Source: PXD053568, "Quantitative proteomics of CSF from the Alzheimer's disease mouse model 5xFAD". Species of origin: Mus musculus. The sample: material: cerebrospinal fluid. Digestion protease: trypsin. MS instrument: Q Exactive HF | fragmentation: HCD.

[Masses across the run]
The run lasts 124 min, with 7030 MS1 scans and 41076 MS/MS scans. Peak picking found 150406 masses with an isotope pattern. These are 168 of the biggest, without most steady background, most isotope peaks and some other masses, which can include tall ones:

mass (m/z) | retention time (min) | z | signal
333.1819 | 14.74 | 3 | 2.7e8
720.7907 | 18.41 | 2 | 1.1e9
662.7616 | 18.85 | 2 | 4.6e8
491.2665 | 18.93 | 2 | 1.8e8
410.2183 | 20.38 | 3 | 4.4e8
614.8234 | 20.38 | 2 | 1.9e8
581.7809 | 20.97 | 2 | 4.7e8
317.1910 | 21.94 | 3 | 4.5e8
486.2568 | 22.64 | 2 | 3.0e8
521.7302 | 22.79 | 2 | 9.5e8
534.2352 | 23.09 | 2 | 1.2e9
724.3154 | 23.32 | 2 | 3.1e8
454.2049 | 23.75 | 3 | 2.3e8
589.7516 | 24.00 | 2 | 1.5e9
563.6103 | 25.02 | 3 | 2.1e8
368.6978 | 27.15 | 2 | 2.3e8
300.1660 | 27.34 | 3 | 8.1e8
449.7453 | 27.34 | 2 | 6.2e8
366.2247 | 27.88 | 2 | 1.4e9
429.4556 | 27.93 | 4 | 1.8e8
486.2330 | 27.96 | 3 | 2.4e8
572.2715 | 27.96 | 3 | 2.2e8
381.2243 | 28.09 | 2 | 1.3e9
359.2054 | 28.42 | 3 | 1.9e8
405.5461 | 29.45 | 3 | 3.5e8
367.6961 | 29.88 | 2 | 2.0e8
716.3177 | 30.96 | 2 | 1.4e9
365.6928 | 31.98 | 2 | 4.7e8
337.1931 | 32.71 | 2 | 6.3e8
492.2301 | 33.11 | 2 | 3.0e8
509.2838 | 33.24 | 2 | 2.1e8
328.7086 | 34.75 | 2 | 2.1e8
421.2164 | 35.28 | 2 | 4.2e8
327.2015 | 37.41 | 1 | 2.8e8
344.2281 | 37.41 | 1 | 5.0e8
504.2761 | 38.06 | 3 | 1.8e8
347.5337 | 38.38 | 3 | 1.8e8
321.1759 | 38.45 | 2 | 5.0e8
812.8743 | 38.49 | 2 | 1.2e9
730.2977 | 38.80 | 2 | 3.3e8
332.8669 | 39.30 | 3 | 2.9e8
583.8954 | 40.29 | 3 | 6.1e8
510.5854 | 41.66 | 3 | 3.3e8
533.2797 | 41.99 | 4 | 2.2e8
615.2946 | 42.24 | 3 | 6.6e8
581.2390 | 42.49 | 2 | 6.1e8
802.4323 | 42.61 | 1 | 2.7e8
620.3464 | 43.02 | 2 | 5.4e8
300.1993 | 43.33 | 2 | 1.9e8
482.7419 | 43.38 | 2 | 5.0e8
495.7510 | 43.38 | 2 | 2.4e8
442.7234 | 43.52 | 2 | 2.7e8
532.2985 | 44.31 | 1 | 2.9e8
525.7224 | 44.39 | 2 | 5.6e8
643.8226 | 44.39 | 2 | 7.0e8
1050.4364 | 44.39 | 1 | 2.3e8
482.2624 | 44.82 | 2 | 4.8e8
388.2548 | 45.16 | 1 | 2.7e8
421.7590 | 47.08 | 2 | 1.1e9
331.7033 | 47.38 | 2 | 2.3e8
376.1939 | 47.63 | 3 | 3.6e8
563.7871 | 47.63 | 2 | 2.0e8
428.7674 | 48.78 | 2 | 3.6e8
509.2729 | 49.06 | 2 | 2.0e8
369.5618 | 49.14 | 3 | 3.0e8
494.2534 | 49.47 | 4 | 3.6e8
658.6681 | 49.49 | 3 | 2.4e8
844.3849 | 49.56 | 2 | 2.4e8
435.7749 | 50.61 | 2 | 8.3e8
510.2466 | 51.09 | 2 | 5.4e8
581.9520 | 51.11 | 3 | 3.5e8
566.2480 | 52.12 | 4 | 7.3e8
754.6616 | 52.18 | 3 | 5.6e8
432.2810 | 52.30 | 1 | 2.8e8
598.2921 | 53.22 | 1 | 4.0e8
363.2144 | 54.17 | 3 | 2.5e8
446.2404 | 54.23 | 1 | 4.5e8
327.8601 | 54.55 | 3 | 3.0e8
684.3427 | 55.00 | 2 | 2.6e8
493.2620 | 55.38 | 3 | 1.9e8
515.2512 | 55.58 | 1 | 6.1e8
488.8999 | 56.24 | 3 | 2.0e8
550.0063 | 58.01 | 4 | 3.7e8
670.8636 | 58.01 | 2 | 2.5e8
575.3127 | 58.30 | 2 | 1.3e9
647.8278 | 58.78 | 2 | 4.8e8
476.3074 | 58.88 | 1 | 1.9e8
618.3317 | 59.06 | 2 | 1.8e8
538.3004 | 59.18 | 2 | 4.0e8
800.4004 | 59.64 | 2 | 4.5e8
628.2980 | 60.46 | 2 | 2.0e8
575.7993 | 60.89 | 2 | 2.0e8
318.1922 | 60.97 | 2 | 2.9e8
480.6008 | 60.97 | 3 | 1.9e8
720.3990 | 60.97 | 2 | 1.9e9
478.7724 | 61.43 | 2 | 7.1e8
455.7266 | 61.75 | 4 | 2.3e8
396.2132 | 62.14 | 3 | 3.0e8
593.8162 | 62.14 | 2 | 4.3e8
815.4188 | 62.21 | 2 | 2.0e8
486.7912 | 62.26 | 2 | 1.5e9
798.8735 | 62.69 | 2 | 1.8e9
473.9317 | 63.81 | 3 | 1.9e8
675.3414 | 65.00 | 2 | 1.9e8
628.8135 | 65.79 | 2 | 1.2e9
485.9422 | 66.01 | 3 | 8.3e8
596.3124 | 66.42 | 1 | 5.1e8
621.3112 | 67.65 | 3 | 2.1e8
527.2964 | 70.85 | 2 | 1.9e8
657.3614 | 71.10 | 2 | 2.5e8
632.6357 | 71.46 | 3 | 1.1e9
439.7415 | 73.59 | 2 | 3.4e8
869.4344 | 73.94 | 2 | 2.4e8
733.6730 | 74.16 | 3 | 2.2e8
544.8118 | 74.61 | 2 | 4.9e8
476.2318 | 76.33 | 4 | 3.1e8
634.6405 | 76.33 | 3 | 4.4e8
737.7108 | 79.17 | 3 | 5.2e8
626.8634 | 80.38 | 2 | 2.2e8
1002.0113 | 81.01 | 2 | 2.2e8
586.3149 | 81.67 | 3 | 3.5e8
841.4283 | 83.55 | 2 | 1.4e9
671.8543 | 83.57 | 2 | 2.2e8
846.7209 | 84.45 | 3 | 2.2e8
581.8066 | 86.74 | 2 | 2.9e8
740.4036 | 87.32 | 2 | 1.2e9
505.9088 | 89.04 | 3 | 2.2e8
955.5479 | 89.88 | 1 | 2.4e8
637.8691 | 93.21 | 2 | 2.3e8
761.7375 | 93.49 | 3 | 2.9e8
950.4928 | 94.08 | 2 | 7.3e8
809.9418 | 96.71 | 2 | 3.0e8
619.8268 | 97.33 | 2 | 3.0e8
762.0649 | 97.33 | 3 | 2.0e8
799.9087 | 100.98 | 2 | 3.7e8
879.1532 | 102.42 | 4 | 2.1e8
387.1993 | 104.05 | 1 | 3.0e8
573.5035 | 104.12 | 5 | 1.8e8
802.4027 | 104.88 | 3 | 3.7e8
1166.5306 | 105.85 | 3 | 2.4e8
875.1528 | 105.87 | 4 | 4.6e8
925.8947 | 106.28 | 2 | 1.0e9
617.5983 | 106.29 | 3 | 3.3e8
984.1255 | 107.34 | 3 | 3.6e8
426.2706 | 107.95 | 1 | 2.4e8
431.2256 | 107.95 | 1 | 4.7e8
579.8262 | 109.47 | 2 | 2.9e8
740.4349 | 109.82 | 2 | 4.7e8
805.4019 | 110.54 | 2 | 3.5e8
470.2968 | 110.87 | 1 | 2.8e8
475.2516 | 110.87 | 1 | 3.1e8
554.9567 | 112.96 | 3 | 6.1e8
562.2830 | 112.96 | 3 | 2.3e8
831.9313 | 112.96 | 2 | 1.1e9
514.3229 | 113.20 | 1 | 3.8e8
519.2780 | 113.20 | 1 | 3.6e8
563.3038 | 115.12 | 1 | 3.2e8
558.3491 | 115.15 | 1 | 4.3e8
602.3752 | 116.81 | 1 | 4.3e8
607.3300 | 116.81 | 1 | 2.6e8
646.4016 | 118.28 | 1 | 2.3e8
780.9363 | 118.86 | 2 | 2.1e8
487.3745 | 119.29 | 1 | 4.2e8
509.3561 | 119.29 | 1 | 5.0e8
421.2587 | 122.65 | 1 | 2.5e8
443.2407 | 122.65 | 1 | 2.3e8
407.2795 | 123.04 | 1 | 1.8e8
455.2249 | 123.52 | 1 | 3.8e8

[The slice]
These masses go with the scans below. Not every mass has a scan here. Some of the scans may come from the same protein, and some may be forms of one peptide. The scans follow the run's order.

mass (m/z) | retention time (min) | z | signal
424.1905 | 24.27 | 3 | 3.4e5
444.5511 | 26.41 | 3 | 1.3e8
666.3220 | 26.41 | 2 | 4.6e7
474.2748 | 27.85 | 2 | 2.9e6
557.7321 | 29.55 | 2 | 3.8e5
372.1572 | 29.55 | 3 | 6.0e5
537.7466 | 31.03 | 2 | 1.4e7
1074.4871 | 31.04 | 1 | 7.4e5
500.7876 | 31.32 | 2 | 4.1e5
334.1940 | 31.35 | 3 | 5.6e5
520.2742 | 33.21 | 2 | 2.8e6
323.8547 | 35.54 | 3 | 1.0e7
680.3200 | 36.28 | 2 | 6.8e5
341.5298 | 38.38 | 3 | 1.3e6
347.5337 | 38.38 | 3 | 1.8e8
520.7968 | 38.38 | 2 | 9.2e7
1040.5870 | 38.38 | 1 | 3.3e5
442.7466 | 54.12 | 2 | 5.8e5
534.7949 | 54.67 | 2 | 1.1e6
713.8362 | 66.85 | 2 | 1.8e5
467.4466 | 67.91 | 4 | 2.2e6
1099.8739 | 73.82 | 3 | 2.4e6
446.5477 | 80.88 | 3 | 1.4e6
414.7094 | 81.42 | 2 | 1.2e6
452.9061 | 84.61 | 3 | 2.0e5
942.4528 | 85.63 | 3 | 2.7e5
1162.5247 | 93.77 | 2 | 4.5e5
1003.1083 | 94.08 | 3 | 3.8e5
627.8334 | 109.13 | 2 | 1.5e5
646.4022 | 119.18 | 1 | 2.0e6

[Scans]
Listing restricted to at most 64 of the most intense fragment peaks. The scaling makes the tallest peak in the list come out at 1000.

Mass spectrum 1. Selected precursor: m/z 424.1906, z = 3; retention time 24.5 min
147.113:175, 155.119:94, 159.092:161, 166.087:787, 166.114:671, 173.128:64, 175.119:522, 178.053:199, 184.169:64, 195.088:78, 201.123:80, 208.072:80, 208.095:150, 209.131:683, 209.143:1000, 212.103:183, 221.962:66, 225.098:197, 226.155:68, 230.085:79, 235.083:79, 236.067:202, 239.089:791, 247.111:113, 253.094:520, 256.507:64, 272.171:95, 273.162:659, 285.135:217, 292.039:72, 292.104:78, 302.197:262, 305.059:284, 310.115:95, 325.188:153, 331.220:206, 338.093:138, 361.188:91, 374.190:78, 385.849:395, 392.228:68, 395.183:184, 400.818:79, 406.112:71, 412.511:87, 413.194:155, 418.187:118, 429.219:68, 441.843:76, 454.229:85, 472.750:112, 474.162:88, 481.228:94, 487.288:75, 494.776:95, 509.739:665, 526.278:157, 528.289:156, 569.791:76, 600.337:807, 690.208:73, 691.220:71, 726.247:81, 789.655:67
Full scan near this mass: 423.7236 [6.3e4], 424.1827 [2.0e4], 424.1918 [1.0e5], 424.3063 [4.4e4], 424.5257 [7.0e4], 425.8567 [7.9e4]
Assignments: {"159.092": "W immonium", "166.114": "y2++", "175.119": "y1+", "225.098": "a2+", "235.083": "b2-H2O+", "253.094": "b2+", "273.162": "y4++", "292.104": "b3-H2O+", "310.115": "b3+", "331.220": "y2+", "385.849": "y9+++", "418.187": "p-H2O+++", "429.219": "y3-NH3+", "474.162": "GDWD internal", "481.228": "y7++", "509.739": "y8++", "528.289": "y4-NH3+", "726.247": "b6+"}
Peptide call: DHGDWDVDRR (confidence 98%)
Protein: Protein CREG1 (Creg1, O88668)

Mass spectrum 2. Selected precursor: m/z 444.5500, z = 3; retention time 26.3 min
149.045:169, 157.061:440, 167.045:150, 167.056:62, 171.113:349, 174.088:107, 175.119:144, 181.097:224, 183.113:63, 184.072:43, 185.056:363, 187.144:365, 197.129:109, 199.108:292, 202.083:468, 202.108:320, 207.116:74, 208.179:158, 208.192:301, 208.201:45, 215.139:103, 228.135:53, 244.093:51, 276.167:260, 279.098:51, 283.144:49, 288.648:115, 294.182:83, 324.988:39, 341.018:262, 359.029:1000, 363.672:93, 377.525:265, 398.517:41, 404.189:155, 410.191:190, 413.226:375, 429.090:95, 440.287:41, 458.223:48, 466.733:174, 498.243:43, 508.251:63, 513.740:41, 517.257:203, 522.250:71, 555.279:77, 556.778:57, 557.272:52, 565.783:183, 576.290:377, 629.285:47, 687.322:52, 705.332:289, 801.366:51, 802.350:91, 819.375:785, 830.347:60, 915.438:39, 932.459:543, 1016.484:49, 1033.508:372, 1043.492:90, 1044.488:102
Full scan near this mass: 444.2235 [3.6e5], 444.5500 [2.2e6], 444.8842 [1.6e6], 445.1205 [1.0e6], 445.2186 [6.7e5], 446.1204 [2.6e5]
Assignments: {"171.113": "PT-CO internal", "174.088": "a2+", "175.119": "y1+", "181.097": "PT-H2O internal", "184.072": "b2-H2O+", "185.056": "b2-NH3+", "187.144": "TL-CO internal", "197.129": "TL-H2O internal", "199.108": "PT internal", "202.083": "b2+", "207.116": "y3++", "215.139": "TL internal", "228.135": "LN internal", "244.093": "NE internal", "276.167": "y2+", "288.648": "y4++", "377.525": "y9+++", "410.191": "y6++", "413.226": "y3+", "458.223": "y7-NH3++", "466.733": "y7++", "508.251": "y8-H2O++", "517.257": "y8++", "555.279": "PTLNE internal", "556.778": "y9-H2O++", "557.272": "y9-NH3++", "565.783": "y9++", "576.290": "y4+", "687.322": "y5-H2O+", "705.332": "y5+", "801.366": "y6-H2O+", "802.350": "y6-NH3+", "819.375": "y6+", "915.438": "y7-NH3+", "932.459": "y7+", "1016.484": "y8-NH3+", "1033.508": "y8+"}
Peptide call: SNPTLNEYHTR (confidence 99%)
Protein: Apolipoprotein A-I (Apoa1, Q00623)

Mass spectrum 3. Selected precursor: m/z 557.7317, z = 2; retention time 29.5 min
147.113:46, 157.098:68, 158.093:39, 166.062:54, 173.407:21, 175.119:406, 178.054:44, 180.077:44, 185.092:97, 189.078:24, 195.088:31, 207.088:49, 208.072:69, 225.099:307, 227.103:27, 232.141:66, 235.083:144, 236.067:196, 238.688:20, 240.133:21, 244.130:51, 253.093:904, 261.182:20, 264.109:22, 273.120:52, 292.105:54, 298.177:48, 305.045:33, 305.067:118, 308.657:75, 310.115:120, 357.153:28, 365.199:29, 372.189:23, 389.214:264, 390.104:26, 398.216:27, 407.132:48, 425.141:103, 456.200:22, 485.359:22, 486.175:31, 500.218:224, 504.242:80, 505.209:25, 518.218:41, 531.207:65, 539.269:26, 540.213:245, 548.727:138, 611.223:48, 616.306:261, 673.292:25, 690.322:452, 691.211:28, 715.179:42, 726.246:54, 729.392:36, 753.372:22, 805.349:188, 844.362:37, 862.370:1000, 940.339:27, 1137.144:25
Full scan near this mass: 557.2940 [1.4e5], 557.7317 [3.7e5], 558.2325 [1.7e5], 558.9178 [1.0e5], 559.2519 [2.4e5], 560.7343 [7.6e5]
Against scan 1, the neutral mass is about 156.10 Da lighter. Recurring here: scan 1's b2+, b3+, b6+ and y1+.
Assignments: {"158.093": "y1-NH3+", "175.119": "y1+", "195.088": "HG internal", "225.099": "a2+", "235.083": "b2-H2O+", "253.093": "b2+", "273.120": "y2-NH3+", "292.105": "b3-H2O+", "310.115": "b3+", "372.189": "y3-NH3+", "389.214": "y3+", "407.132": "b4-H2O+", "425.141": "b4+", "500.218": "y8++", "504.242": "y4+", "548.727": "p-H2O++", "611.223": "b5+", "673.292": "y5-NH3+", "690.322": "y5+", "726.246": "b6+", "805.349": "y6+", "844.362": "y7-H2O+", "862.370": "y7+", "940.339": "b8+"}
Peptide call: DHGDWDVDR (confidence 99%)
Protein: Protein CREG1 (Creg1, O88668)

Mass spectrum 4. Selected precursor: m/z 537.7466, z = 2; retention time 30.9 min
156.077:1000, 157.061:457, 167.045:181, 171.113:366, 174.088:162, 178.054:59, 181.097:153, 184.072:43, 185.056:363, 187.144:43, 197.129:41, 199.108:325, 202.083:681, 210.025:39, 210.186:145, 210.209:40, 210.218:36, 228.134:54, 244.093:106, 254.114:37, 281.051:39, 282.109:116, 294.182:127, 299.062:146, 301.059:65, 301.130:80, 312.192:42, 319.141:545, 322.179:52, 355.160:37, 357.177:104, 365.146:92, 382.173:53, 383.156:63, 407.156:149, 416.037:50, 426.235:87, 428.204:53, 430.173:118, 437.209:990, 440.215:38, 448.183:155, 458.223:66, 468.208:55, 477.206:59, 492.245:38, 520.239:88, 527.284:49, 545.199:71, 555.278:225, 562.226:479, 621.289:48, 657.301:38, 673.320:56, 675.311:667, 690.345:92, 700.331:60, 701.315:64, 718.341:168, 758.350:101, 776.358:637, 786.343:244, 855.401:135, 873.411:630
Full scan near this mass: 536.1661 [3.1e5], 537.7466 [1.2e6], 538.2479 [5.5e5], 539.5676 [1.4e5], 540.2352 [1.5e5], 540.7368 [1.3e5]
Relative to scan 2, the neutral mass is about 257.15 Da lighter. Shared peaks include that scan's b2+. Moved by the same mass: scan 2's y3+ to 156.077 (y1+ here), y4+ to 319.141 (y2+ here), y5+ to 448.183 (y3+ here), y6+ to 562.226 (y4+ here), y7+ to 675.311 (y5+ here).
Assignments: {"156.077": "y1+", "171.113": "PT-CO internal", "174.088": "a2+", "181.097": "PT-H2O internal", "184.072": "b2-H2O+", "185.056": "b2-NH3+", "199.108": "PT internal", "202.083": "b2+", "228.134": "LN internal", "244.093": "NE internal", "282.109": "b3-NH3+", "294.182": "PTL-H2O internal", "301.130": "y2-H2O+", "312.192": "PTL internal", "319.141": "y2+", "357.177": "LNE internal", "382.173": "b4-H2O+", "383.156": "b4-NH3+", "407.156": "NEY internal", "426.235": "NPTL internal", "428.204": "y7-H2O++", "430.173": "y3-H2O+", "437.209": "y7++", "448.183": "y3+", "458.223": "TLNE internal", "520.239": "LNEY internal", "545.199": "y4-NH3+", "555.278": "PTLNE internal", "562.226": "y4+", "657.301": "y5-H2O+", "675.311": "y5+", "718.341": "PTLNEY internal", "758.350": "y6-H2O+", "776.358": "y6+", "855.401": "y7-H2O+", "873.411": "y7+"}
Peptide call: SNPTLNEYH (confidence 99%)
Protein: Apolipoprotein A-I (Apoa1, Q00623)

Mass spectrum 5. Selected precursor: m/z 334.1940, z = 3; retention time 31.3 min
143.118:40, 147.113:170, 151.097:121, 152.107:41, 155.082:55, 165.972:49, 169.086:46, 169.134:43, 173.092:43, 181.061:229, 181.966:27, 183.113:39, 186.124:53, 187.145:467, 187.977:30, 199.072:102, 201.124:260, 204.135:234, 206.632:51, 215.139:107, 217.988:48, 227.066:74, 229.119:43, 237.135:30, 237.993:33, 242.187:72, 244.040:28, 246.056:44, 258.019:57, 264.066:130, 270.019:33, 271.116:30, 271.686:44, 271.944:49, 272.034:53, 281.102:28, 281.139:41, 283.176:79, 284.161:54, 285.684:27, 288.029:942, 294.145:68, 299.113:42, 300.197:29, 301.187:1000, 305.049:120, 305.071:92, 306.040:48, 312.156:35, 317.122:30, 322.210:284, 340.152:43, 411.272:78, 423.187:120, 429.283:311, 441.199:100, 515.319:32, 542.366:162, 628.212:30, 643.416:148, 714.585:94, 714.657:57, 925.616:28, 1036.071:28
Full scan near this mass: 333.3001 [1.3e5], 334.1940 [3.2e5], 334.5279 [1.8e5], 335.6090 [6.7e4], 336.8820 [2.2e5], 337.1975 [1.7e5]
Assignments: {"147.113": "y1+", "151.097": "y3++", "186.124": "y2-H2O+", "204.135": "y2+", "206.632": "y4-NH3++", "227.066": "b2-H2O+", "271.686": "y5++", "283.176": "y3-H2O+", "284.161": "y3-NH3+", "301.187": "y3+", "322.210": "y6++", "340.152": "b3-H2O+", "411.272": "y4-H2O+", "429.283": "y4+", "441.199": "b4-H2O+", "542.366": "y5+", "643.416": "y6+"}
Peptide call: EDLTLKPGK (confidence 99%)
Protein: Melanoma-derived growth regulatory protein (Mia, Q61865)

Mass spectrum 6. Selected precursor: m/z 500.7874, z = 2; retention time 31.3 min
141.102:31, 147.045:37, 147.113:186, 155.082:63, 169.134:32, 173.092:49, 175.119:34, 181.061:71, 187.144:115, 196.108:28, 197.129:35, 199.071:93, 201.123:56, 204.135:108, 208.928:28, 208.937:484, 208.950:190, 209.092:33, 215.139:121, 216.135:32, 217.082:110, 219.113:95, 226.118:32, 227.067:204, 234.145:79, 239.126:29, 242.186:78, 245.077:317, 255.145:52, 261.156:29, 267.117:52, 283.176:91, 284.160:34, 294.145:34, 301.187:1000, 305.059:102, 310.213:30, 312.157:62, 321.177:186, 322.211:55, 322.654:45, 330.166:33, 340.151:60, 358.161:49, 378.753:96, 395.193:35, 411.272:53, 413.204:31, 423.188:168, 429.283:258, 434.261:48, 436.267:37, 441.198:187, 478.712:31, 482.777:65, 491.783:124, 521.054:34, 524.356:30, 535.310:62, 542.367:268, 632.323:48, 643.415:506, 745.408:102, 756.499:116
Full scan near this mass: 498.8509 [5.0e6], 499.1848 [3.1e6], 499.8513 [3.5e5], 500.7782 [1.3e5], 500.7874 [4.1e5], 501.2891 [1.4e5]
Same neutral mass as scan 5, in a different charge state and at about the same time. The peaks in common include scan 5's y1+, y2+, y3+, y4+, y5+, y6+ and y6++.
Assignments: {"147.113": "y1+", "155.082": "PG internal", "187.144": "LT-CO internal", "197.129": "LT-H2O internal", "204.135": "y2+", "215.139": "LT internal", "217.082": "a2+", "227.067": "b2-H2O+", "242.186": "LK internal", "245.077": "b2+", "283.176": "y3-H2O+", "284.160": "y3-NH3+", "301.187": "y3+", "322.211": "y6++", "330.166": "a3+", "340.151": "b3-H2O+", "358.161": "b3+", "378.753": "y7++", "411.272": "y4-H2O+", "429.283": "y4+", "436.267": "y8++", "441.198": "b4-H2O+", "491.783": "p-H2O++", "542.367": "y5+", "643.415": "y6+", "756.499": "y7+"}
Peptide call: EDLTLKPGK (confidence 99%)
Protein: Melanoma-derived growth regulatory protein (Mia, Q61865)

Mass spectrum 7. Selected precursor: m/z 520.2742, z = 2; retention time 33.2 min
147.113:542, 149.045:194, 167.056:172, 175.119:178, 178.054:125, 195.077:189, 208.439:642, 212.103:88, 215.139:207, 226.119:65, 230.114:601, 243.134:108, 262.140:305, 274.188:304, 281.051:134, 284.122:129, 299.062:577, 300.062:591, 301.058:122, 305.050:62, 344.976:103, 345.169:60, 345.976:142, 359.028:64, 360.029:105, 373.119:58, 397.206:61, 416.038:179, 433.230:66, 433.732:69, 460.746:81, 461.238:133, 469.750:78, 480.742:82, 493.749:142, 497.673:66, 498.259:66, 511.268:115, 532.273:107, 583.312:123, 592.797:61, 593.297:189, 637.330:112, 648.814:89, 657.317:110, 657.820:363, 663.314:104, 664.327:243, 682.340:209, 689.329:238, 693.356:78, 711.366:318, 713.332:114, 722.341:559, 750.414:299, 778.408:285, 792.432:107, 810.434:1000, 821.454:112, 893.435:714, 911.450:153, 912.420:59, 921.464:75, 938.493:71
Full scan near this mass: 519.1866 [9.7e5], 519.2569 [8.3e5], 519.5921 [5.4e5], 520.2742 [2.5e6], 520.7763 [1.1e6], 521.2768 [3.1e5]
Assignments: {"147.113": "y1+", "212.103": "b2-H2O+", "230.114": "b2+", "284.122": "y2+", "397.206": "y3+", "460.746": "y8-H2O++", "461.238": "y8-NH3++", "469.750": "y8++", "511.268": "p-H2O++", "583.312": "y5+", "693.356": "y6-H2O+", "711.366": "y6+", "810.434": "y7+", "893.435": "b8+", "921.464": "y8-NH3+", "938.493": "y8+"}
Peptide call: TQVQSVIDK + a sodium ion in place of a proton (+21.982 Da) (site open) (confidence 90%)
Protein: Apolipoprotein A-I (Apoa1, Q00623)

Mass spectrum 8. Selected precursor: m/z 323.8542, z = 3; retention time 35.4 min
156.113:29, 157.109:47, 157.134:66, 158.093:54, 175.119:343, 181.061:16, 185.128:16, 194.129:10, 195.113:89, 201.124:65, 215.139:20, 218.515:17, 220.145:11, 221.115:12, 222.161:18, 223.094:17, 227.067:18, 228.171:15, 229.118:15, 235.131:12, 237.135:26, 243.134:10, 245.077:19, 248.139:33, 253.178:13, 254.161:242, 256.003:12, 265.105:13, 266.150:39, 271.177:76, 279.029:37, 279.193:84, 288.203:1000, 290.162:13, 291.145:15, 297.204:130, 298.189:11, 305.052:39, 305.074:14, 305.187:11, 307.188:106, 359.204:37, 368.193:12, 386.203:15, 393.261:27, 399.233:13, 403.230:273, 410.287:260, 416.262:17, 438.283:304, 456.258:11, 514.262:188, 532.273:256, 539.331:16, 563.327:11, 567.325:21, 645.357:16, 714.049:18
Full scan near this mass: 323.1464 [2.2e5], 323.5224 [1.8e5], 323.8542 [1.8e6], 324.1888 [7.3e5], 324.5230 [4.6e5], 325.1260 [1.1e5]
Assignments: {"157.109": "y1-H2O+", "157.134": "AL-CO internal", "158.093": "y1-NH3+", "175.119": "y1+", "185.128": "AL internal", "201.124": "DL-CO internal", "215.139": "LE-CO internal", "227.067": "ED-H2O internal", "229.118": "DL internal", "237.135": "b2-NH3+", "243.134": "LE internal", "245.077": "ED internal", "254.161": "b2+", "271.177": "y2-NH3+", "288.203": "y2+", "297.204": "a3+", "307.188": "b3-H2O+", "386.203": "y3-NH3+", "403.230": "y3+", "410.287": "a4+", "438.283": "b4+", "514.262": "y4-H2O+", "532.273": "y4+", "539.331": "a5+", "567.325": "b5+", "645.357": "y5+"}
Peptide call: RPALEDLR (confidence 99%)
Protein: Apolipoprotein A-I (Apoa1, Q00623)

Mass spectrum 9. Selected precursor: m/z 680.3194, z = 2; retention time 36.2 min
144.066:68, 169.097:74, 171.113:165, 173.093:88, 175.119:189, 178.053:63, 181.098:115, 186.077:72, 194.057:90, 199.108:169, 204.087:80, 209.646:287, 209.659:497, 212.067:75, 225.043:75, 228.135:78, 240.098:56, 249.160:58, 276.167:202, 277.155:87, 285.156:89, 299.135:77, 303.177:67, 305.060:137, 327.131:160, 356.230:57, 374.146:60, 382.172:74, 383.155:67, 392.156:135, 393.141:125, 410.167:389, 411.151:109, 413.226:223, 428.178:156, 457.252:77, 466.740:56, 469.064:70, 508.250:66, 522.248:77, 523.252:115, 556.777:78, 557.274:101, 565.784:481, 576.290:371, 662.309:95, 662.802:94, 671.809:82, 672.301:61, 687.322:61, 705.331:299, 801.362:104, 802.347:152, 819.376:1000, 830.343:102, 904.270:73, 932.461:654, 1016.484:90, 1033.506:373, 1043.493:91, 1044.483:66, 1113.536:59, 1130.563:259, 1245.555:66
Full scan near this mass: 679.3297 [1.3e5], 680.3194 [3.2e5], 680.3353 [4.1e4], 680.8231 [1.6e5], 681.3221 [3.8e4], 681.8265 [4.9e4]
Relative to scan 2, the neutral mass is about 28.00 Da heavier. Shared peaks include scan 2's y2+, y3+, y4+, y5+, y6+, y7+, y8+ and y9++.
Assignments: {"171.113": "PT-CO internal", "175.119": "y1+", "181.098": "PT-H2O internal", "199.108": "PT internal", "212.067": "b2-H2O+", "228.135": "LN internal", "276.167": "y2+", "299.135": "a3+", "327.131": "b3+", "410.167": "b4-H2O+", "411.151": "b4-NH3+", "413.226": "y3+", "428.178": "b4+", "508.250": "y8-H2O++", "523.252": "b5-H2O+", "556.777": "y9-H2O++", "557.274": "y9-NH3++", "565.784": "y9++", "576.290": "y4+", "671.809": "p-NH3++", "687.322": "y5-H2O+", "705.331": "y5+", "801.362": "y6-H2O+", "802.347": "y6-NH3+", "819.376": "y6+", "932.461": "y7+", "1016.484": "y8-NH3+", "1033.506": "y8+", "1113.536": "y9-NH3+", "1130.563": "y9+"}
Peptide call: [+27.9949]-SNPTLNEYHTR (confidence 90%)
Protein: Apolipoprotein A-I (Apoa1, Q00623)

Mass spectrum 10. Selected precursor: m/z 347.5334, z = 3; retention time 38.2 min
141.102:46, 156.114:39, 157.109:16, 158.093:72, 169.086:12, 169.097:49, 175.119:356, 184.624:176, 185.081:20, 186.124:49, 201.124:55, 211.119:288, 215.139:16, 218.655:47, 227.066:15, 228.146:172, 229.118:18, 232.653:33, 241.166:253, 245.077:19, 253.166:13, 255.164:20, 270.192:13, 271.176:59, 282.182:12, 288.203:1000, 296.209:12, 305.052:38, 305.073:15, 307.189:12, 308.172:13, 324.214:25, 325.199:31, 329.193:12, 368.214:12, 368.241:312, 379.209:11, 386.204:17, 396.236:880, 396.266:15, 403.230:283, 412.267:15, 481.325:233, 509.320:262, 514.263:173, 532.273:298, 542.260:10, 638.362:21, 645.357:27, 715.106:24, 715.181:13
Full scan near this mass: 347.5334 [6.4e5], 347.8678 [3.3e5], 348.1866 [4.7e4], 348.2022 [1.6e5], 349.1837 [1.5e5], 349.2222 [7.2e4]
Relative to scan 8, the neutral mass is about 71.04 Da heavier. The peaks in common include scan 8's y1+, y2+, y3+, y4+ and y5+. Shifted by that mass: scan 8's b2+ to 325.199 (b3+ here), b4+ to 509.320 (b5+ here), b5+ to 638.362 (b6+ here).
Assignments: {"141.102": "PA-CO internal", "157.109": "y1-H2O+", "158.093": "y1-NH3+", "169.097": "PA internal", "175.119": "y1+", "201.124": "DL-CO internal", "211.119": "b2-NH3+", "227.066": "ED-H2O internal", "228.146": "b2+", "229.118": "DL internal", "245.077": "ED internal", "255.164": "b5++", "270.192": "y2-H2O+", "271.176": "y2-NH3+", "282.182": "PAL internal", "288.203": "y2+", "307.189": "b3-H2O+", "308.172": "b3-NH3+", "325.199": "b3+", "368.241": "a4+", "379.209": "b4-NH3+", "386.204": "y3-NH3+", "396.236": "b4+", "403.230": "y3+", "481.325": "a5+", "509.320": "b5+", "514.263": "y4-H2O+", "532.273": "y4+", "638.362": "b6+", "645.357": "y5+"}
Peptide call: ARPALEDLR (confidence 99%)
Protein: Apolipoprotein A-I (Apoa1, Q00623)

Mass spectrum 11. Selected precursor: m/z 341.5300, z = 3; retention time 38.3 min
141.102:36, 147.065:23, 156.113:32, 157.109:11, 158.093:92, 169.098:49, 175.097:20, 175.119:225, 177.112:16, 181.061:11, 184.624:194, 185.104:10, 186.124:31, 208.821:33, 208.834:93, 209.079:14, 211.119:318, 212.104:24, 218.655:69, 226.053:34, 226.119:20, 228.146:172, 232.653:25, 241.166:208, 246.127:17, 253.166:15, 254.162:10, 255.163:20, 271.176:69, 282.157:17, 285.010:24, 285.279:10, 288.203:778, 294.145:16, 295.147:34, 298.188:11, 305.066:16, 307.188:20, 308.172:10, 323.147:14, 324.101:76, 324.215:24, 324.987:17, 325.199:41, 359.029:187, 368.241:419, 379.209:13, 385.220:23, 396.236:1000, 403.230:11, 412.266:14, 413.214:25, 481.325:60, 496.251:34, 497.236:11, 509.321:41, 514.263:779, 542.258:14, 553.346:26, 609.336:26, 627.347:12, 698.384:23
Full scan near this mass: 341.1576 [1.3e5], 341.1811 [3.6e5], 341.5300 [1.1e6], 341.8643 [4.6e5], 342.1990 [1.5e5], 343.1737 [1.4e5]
Relative to scan 10, the neutral mass is about 18.01 Da lighter. Recurring here: scan 10's b2+, b3+, b4+, b5+, b5++, y1+, y2+ and y3+. Shifted by that mass: that scan's y4+ to 514.263, y5+ to 627.347.
Assignments: {"141.102": "PA-CO internal", "157.109": "y1-H2O+", "158.093": "y1-NH3+", "169.098": "PA internal", "175.119": "y1+", "211.119": "b2-NH3+", "228.146": "b2+", "254.162": "RP internal", "255.163": "b5++", "271.176": "y2-NH3+", "288.203": "y2+", "307.188": "b3-H2O+", "308.172": "b3-NH3+", "325.199": "b3+", "368.241": "a4+", "379.209": "b4-NH3+", "385.220": "y3-H2O+", "396.236": "b4+", "403.230": "y3+", "481.325": "a5+", "496.251": "y4-H2O+", "497.236": "y4-NH3+", "509.321": "b5+", "514.263": "y4+", "609.336": "y5-H2O+", "627.347": "y5+", "698.384": "y6+"}
Peptide call: ARPALE[-18.0106]DLR (confidence 65%); else ARPALED[-18.0106]LR (confidence 25%)
The fragments leave the site open.
Protein: Apolipoprotein A-I (Apoa1, Q00623)

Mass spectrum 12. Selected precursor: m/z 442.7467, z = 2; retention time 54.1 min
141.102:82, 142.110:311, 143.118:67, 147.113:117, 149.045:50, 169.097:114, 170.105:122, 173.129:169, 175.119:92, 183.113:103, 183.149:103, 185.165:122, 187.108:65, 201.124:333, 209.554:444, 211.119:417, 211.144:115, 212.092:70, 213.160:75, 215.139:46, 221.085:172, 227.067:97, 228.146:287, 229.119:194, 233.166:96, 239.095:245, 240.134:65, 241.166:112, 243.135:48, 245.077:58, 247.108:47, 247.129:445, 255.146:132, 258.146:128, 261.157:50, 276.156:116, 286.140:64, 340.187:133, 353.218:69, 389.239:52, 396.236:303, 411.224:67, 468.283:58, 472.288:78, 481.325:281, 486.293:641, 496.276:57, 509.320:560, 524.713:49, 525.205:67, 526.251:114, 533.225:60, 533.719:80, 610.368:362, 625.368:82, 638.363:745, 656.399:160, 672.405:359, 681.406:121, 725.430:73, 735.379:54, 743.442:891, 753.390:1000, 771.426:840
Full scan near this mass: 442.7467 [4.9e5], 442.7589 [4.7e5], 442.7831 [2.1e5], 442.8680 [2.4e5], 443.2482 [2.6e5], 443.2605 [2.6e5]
Against scan 10, the neutral mass is about 156.10 Da lighter. The peaks in common include scan 10's b2+, b4+, b5+ and b6+. Shifted by that mass: scan 10's y3+ to 247.129 (y2+ here).
Assignments: {"211.119": "b2-NH3+", "228.146": "b2+", "229.119": "y2-H2O+", "247.129": "y2+", "396.236": "b4+", "411.224": "PALE internal", "481.325": "a5+", "509.320": "b5+", "526.251": "PALED internal", "610.368": "a6+", "638.363": "b6+", "735.379": "b7-H2O+", "753.390": "b7+"}
Peptide call: ARPALEDL (confidence 98%)
Protein: Apolipoprotein A-I (Apoa1, Q00623)

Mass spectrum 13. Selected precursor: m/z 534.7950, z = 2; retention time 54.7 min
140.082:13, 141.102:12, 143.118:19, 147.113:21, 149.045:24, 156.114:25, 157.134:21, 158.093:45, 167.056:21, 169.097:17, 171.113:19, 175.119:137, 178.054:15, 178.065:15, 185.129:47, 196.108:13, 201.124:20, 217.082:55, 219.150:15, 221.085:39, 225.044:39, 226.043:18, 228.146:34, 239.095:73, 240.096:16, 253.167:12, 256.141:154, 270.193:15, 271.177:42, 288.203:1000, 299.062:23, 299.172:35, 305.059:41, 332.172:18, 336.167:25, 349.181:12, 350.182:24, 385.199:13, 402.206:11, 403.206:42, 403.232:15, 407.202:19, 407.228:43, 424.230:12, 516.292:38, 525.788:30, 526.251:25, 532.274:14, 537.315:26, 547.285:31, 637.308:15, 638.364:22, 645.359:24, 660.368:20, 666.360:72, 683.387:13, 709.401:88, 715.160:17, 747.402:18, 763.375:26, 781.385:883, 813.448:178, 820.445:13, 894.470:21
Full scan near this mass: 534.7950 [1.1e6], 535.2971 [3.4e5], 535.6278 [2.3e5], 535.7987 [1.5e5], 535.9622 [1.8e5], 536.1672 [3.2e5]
Against scan 10, the neutral mass is about 28.00 Da heavier. Recurring here: that scan's y1+, y2+, y3+, y4+ and y5+. Moved by the same mass: that scan's b2+ to 256.141, b4+ to 424.230, b5+ to 537.315, b6+ to 666.360.
Assignments: {"141.102": "PA-CO internal", "157.134": "AL-CO internal", "158.093": "y1-NH3+", "169.097": "PA internal", "175.119": "y1+", "185.129": "AL internal", "228.146": "a2+", "256.141": "b2+", "270.193": "y2-H2O+", "271.177": "y2-NH3+", "288.203": "y2+", "336.167": "b3-NH3+", "403.232": "y3+", "407.202": "b4-NH3+", "407.228": "y7++", "424.230": "b4+", "525.788": "p-H2O++", "526.251": "PALED internal", "532.274": "y4+", "537.315": "b5+", "638.364": "a6+", "645.359": "y5+", "666.360": "b6+", "763.375": "b7-H2O+", "781.385": "b7+", "813.448": "y7+", "894.470": "b8+"}
Peptide call: [+27.9949]-ARPALEDLR (confidence 85%); else other (confidence 15%)
Protein: Apolipoprotein A-I (Apoa1, Q00623)

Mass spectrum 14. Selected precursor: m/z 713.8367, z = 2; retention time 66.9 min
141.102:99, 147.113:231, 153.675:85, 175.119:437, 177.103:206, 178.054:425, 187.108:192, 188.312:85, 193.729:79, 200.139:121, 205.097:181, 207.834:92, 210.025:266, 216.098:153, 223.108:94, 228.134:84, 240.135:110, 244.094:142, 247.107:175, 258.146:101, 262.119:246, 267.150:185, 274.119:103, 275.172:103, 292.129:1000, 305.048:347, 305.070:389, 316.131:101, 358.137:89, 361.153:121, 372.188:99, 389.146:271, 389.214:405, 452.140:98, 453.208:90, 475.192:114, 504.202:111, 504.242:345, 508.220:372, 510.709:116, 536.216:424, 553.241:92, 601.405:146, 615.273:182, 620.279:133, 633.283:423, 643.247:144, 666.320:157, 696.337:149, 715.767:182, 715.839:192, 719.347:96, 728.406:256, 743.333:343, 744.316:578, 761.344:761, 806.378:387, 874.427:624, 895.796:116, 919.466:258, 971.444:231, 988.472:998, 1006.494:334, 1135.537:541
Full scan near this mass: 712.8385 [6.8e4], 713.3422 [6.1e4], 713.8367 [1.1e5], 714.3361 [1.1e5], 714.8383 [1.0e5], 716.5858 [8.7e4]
Assignments: {"147.113": "y1+", "177.103": "GF-CO internal", "200.139": "NL-CO internal", "205.097": "GF internal", "228.134": "NL internal", "258.146": "y2-NH3+", "262.119": "FN internal", "274.119": "b3-H2O+", "275.172": "y2+", "292.129": "b3+", "358.137": "DNQ internal", "372.188": "y3-NH3+", "389.214": "y3+", "504.242": "y4+", "536.216": "b5-NH3+", "553.241": "b5+", "615.273": "y5-H2O+", "633.283": "y5+", "666.320": "b6+", "743.333": "y6-H2O+", "744.316": "y6-NH3+", "761.344": "y6+", "874.427": "y7+", "971.444": "y8-NH3+", "988.472": "y8+", "1135.537": "y9+"}
Peptide call: SGFFNLQEDNQK (confidence 99%)
Protein: Laminin subunit alpha-2 (Lama2, Q60675)

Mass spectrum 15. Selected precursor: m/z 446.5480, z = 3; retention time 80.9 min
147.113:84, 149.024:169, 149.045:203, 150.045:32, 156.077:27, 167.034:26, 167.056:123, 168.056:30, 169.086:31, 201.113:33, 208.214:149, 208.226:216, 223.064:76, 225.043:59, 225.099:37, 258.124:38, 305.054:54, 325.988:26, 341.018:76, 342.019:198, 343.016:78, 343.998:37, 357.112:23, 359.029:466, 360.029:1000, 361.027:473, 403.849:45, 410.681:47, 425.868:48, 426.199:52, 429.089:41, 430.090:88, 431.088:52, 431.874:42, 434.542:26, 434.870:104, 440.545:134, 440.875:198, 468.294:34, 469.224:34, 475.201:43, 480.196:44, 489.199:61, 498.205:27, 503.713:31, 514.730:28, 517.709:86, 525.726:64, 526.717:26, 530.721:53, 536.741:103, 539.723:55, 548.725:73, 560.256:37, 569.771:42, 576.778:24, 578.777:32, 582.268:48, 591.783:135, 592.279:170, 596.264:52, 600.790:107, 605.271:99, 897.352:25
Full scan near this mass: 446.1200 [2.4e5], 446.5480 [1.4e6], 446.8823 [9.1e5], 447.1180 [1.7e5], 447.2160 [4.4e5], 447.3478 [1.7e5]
Assignments: {"147.113": "y1+", "225.099": "b2+", "440.545": "p-H2O+++", "440.875": "p-NH3+++", "469.224": "b4+", "480.196": "b8-H2O++", "489.199": "b8++", "530.721": "b9-H2O++", "539.723": "b9++", "591.783": "y10-H2O++", "592.279": "y10-NH3++", "596.264": "b10++", "600.790": "y10++"}
Peptide call: HSLMPMLETLK with a calcium ion in place of two protons (+37.947 Da) (unlocalised) (confidence 90%)
Protein: Apolipoprotein A-I (Apoa1, Q00623)

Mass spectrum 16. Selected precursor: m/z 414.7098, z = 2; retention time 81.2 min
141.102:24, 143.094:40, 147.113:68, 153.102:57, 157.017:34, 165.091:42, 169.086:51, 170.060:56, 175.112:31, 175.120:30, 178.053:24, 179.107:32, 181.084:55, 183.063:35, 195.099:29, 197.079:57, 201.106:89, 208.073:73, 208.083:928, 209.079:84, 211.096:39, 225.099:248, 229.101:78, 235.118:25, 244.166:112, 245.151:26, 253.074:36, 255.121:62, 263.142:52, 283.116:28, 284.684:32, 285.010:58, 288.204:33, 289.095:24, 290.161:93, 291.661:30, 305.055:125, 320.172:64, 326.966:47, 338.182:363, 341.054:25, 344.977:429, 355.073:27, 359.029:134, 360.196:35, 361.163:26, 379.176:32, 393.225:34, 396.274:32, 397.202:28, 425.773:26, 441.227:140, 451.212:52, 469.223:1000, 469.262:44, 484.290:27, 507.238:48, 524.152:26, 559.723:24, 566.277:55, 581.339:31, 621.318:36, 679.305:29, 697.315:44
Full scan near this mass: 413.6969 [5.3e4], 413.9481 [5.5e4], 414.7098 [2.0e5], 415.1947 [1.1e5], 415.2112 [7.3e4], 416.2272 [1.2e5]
Assignments: {"225.099": "b2+", "235.118": "b4++", "263.142": "y2+", "320.172": "b3-H2O+", "338.182": "b3+", "360.196": "y3+", "441.227": "a4+", "451.212": "b4-H2O+", "469.223": "b4+", "566.277": "b5+", "679.305": "b6-H2O+", "697.315": "b6+"}
Peptide call: HSLMPML (confidence 95%)
Protein: Apolipoprotein A-I (Apoa1, Q00623)

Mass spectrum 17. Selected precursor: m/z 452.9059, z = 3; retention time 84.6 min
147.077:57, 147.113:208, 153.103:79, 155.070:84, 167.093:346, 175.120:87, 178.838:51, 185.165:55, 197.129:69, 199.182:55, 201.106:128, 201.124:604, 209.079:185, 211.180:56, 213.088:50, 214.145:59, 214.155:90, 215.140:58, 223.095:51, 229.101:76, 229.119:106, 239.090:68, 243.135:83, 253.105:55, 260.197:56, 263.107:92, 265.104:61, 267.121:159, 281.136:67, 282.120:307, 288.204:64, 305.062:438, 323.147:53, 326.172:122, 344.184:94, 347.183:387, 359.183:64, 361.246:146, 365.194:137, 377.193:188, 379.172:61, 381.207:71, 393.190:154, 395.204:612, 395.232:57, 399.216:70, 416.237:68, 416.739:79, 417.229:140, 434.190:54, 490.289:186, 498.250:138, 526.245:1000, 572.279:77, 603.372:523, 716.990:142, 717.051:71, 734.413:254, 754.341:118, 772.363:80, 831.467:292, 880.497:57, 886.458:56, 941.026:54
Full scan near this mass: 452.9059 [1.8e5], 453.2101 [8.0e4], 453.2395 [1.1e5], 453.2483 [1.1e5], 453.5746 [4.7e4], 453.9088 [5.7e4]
Assignments: {"147.113": "y1+", "167.093": "a1+", "197.129": "TL-H2O internal", "201.106": "MP-CO internal", "201.124": "SL internal", "215.140": "TL internal", "229.101": "MP internal", "243.135": "LE internal", "260.197": "y2+", "282.120": "b2+", "326.172": "LET-H2O internal", "344.184": "LET internal", "361.246": "y3+", "377.193": "b3-H2O+", "395.204": "b3+", "416.237": "y7++", "490.289": "y4+", "498.250": "a4+", "526.245": "b4+", "572.279": "PMLET internal", "603.372": "y5+", "734.413": "y6+", "754.341": "b6+", "831.467": "y7+"}
Peptide call: [+57.0215]-HSLMPMLETLK (confidence 45%); else H[+57.0215]SLMPMLETLK (confidence 30%); else other (confidence 25%)
The fragments leave the site open.
Protein: Apolipoprotein A-I (Apoa1, Q00623), if the peptide is right

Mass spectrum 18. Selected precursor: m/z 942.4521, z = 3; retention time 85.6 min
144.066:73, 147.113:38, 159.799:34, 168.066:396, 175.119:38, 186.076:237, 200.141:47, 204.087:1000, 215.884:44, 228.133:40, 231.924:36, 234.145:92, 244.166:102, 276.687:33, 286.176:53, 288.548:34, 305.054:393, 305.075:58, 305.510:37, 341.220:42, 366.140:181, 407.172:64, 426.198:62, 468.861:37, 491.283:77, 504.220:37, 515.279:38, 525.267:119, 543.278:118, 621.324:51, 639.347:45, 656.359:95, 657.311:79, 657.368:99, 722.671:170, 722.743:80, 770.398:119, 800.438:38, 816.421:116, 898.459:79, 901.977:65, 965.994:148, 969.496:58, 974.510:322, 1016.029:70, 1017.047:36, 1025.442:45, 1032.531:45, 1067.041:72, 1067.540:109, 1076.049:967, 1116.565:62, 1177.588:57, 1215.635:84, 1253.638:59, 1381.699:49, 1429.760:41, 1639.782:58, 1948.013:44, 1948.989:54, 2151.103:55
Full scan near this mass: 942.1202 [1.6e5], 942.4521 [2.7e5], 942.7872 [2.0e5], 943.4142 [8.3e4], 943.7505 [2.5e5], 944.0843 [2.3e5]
Assignments: {"144.066": "oxonium HexNAc fragment", "147.113": "y1+", "168.066": "oxonium HexNAc-2H2O", "186.076": "oxonium HexNAc-H2O", "200.141": "VQ-CO internal", "204.087": "oxonium HexNAc", "228.133": "VQ internal", "234.145": "y2+", "366.140": "oxonium HexHexNAc", "407.172": "b3+", "491.283": "y5+", "657.311": "b5+", "770.398": "b6+", "898.459": "b7+", "969.496": "b8+", "974.510": "Y0++", "1076.049": "Y1++", "1116.565": "b9+", "1177.588": "Y2++", "1215.635": "b10+", "1948.013": "Y0+", "2151.103": "Y1+"}
Peptide call: YWGIHLQAFVQNGTVSK plus an N-glycan near 876 Da; its composition is open, taking the precursor as the M+1 isotope peak (confidence 90%)
Protein: Lysosome-associated membrane glycoprotein 2 (Lamp2, P17047)

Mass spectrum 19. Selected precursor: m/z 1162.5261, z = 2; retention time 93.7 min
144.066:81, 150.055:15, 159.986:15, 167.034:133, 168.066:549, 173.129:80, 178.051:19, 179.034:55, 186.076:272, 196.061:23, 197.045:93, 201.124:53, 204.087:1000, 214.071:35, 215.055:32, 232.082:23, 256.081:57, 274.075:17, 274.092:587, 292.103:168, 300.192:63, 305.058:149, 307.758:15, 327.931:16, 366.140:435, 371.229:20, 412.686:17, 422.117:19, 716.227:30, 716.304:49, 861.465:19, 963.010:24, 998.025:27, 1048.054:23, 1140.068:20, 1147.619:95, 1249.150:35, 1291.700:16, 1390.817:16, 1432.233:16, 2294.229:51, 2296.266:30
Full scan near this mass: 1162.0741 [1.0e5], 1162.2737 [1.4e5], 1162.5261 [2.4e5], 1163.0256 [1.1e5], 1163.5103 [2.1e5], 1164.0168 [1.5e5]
Assignments: none
Peptide call: not identified

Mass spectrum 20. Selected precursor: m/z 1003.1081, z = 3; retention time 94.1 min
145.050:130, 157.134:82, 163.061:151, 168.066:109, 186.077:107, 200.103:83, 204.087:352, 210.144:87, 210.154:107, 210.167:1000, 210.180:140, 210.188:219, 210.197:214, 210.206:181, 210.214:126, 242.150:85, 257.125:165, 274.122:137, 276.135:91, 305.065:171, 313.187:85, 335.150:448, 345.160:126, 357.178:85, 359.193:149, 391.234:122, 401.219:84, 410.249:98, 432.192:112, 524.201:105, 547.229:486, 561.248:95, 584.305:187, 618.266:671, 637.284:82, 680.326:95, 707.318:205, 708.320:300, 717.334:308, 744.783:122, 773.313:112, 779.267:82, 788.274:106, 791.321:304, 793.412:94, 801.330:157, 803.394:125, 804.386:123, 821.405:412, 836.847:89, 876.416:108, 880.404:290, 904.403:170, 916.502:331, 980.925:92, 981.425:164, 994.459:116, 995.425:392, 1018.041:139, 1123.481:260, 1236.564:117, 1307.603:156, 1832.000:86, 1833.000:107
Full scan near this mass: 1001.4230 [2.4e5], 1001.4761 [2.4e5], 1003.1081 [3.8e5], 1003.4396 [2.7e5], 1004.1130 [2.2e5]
Assignments: {"242.150": "AVA internal", "274.122": "b2+", "313.187": "ALQ internal", "335.150": "y2+", "345.160": "b3+", "357.178": "LQD internal", "432.192": "y7-NH3++", "547.229": "y4+", "618.266": "y5+", "717.334": "y6+", "801.330": "b14++", "880.404": "y7+", "995.425": "y8+", "1123.481": "y9+", "1236.564": "y10+", "1307.603": "y11+"}
Peptide call: LC[+57.0215]ADEEC[+57.0215]SHPISMAVALQDYVAPDC[+57.0215]R (confidence 90%)
Protein: Melanoma-derived growth regulatory protein (Mia, Q61865)

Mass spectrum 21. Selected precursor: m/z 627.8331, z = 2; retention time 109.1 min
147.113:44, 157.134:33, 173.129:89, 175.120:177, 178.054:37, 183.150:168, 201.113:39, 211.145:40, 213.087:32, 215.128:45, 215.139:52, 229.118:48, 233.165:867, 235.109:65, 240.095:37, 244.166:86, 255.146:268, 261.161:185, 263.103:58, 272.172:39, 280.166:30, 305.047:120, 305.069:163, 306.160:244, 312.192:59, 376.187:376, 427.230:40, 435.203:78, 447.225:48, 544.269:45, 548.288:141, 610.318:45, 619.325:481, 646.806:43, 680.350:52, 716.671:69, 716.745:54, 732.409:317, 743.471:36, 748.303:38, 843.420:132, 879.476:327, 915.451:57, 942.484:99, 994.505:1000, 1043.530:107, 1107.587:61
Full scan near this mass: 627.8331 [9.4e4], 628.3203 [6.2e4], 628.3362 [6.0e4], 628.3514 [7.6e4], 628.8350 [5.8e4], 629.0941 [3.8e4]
Assignments: {"175.120": "y1+", "229.118": "ID internal", "233.165": "a2+", "235.109": "DF-CO internal", "261.161": "b2+", "263.103": "DF internal", "306.160": "y2+", "376.187": "b3+", "435.203": "y3+", "447.225": "DFLA internal", "548.288": "y4+", "619.325": "y5+", "732.409": "y6+", "879.476": "y7+", "994.505": "y8+", "1107.587": "y9+"}
Peptide call: FIDFLAIEMR (confidence 99%)
Protein: Laminin subunit alpha-2 (Lama2, Q60675)

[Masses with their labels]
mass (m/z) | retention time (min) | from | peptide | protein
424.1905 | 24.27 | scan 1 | DHGDWDVDRR | Creg1
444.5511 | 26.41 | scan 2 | SNPTLNEYHTR | Apoa1
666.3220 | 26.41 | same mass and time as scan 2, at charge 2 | SNPTLNEYHTR | Apoa1
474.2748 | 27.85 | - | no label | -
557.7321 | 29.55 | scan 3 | DHGDWDVDR | Creg1
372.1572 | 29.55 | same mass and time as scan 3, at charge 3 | DHGDWDVDR | Creg1
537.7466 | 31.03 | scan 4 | SNPTLNEYH | Apoa1
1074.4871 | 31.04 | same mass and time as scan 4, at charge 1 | SNPTLNEYH | Apoa1
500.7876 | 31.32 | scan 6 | EDLTLKPGK | Mia
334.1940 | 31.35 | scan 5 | EDLTLKPGK | Mia
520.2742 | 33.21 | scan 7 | TQVQSVIDK + a sodium ion in place of a proton (+21.982 Da) (site open) | Apoa1
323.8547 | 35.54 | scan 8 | RPALEDLR | Apoa1
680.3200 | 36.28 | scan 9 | [+27.9949]-SNPTLNEYHTR | Apoa1
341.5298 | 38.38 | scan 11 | ARPALE[-18.0106]DLR (site uncertain) | Apoa1
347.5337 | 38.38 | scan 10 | ARPALEDLR | Apoa1
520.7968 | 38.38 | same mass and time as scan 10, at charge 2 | ARPALEDLR | Apoa1
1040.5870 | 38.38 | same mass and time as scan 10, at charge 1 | ARPALEDLR | Apoa1
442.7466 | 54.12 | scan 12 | ARPALEDL | Apoa1
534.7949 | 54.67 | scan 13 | [+27.9949]-ARPALEDLR | Apoa1
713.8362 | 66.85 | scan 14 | SGFFNLQEDNQK | Lama2
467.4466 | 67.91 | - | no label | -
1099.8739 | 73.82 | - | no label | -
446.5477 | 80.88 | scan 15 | HSLMPMLETLK plus a calcium ion in place of two protons (+37.947 Da), site not determined | Apoa1
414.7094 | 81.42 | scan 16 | HSLMPML | Apoa1
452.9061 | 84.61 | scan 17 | [+57.0215]-HSLMPMLETLK (only a guess) | Apoa1, if the peptide is right
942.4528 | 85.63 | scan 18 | YWGIHLQAFVQNGTVSK with an N-glycan of about 876 Da, composition not settled, taking the precursor as the M+1 isotope peak | Lamp2
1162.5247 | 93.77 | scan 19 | no label | -
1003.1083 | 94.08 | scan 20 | LC[+57.0215]ADEEC[+57.0215]SHPISMAVALQDYVAPDC[+57.0215]R | Mia
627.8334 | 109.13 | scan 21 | FIDFLAIEMR | Lama2
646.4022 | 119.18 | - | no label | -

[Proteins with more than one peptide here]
- Scans 1 and 3: 2 peptides of Protein CREG1 (Creg1, O88668). These scans cover residues 36-45 of its 220 residues.
- Scans 2, 4, 7, 8, 9, 10, 11, 12, 13, 15 and 16: 8 peptides of Apolipoprotein A-I (Apoa1, Q00623). These scans cover residues 206-216 and 228-256 of its 264 residues. Scan 17 may belong here too.
- Scans 5, 6 and 20: 2 peptides of Melanoma-derived growth regulatory protein (Mia, Q61865). These scans cover residues 34-59 and 109-117 of its 130 residues.
- Scans 14 and 21: 2 peptides of Laminin subunit alpha-2 (Lama2, Q60675). These scans cover residues 498-509 and 2187-2196 of its 3118 residues.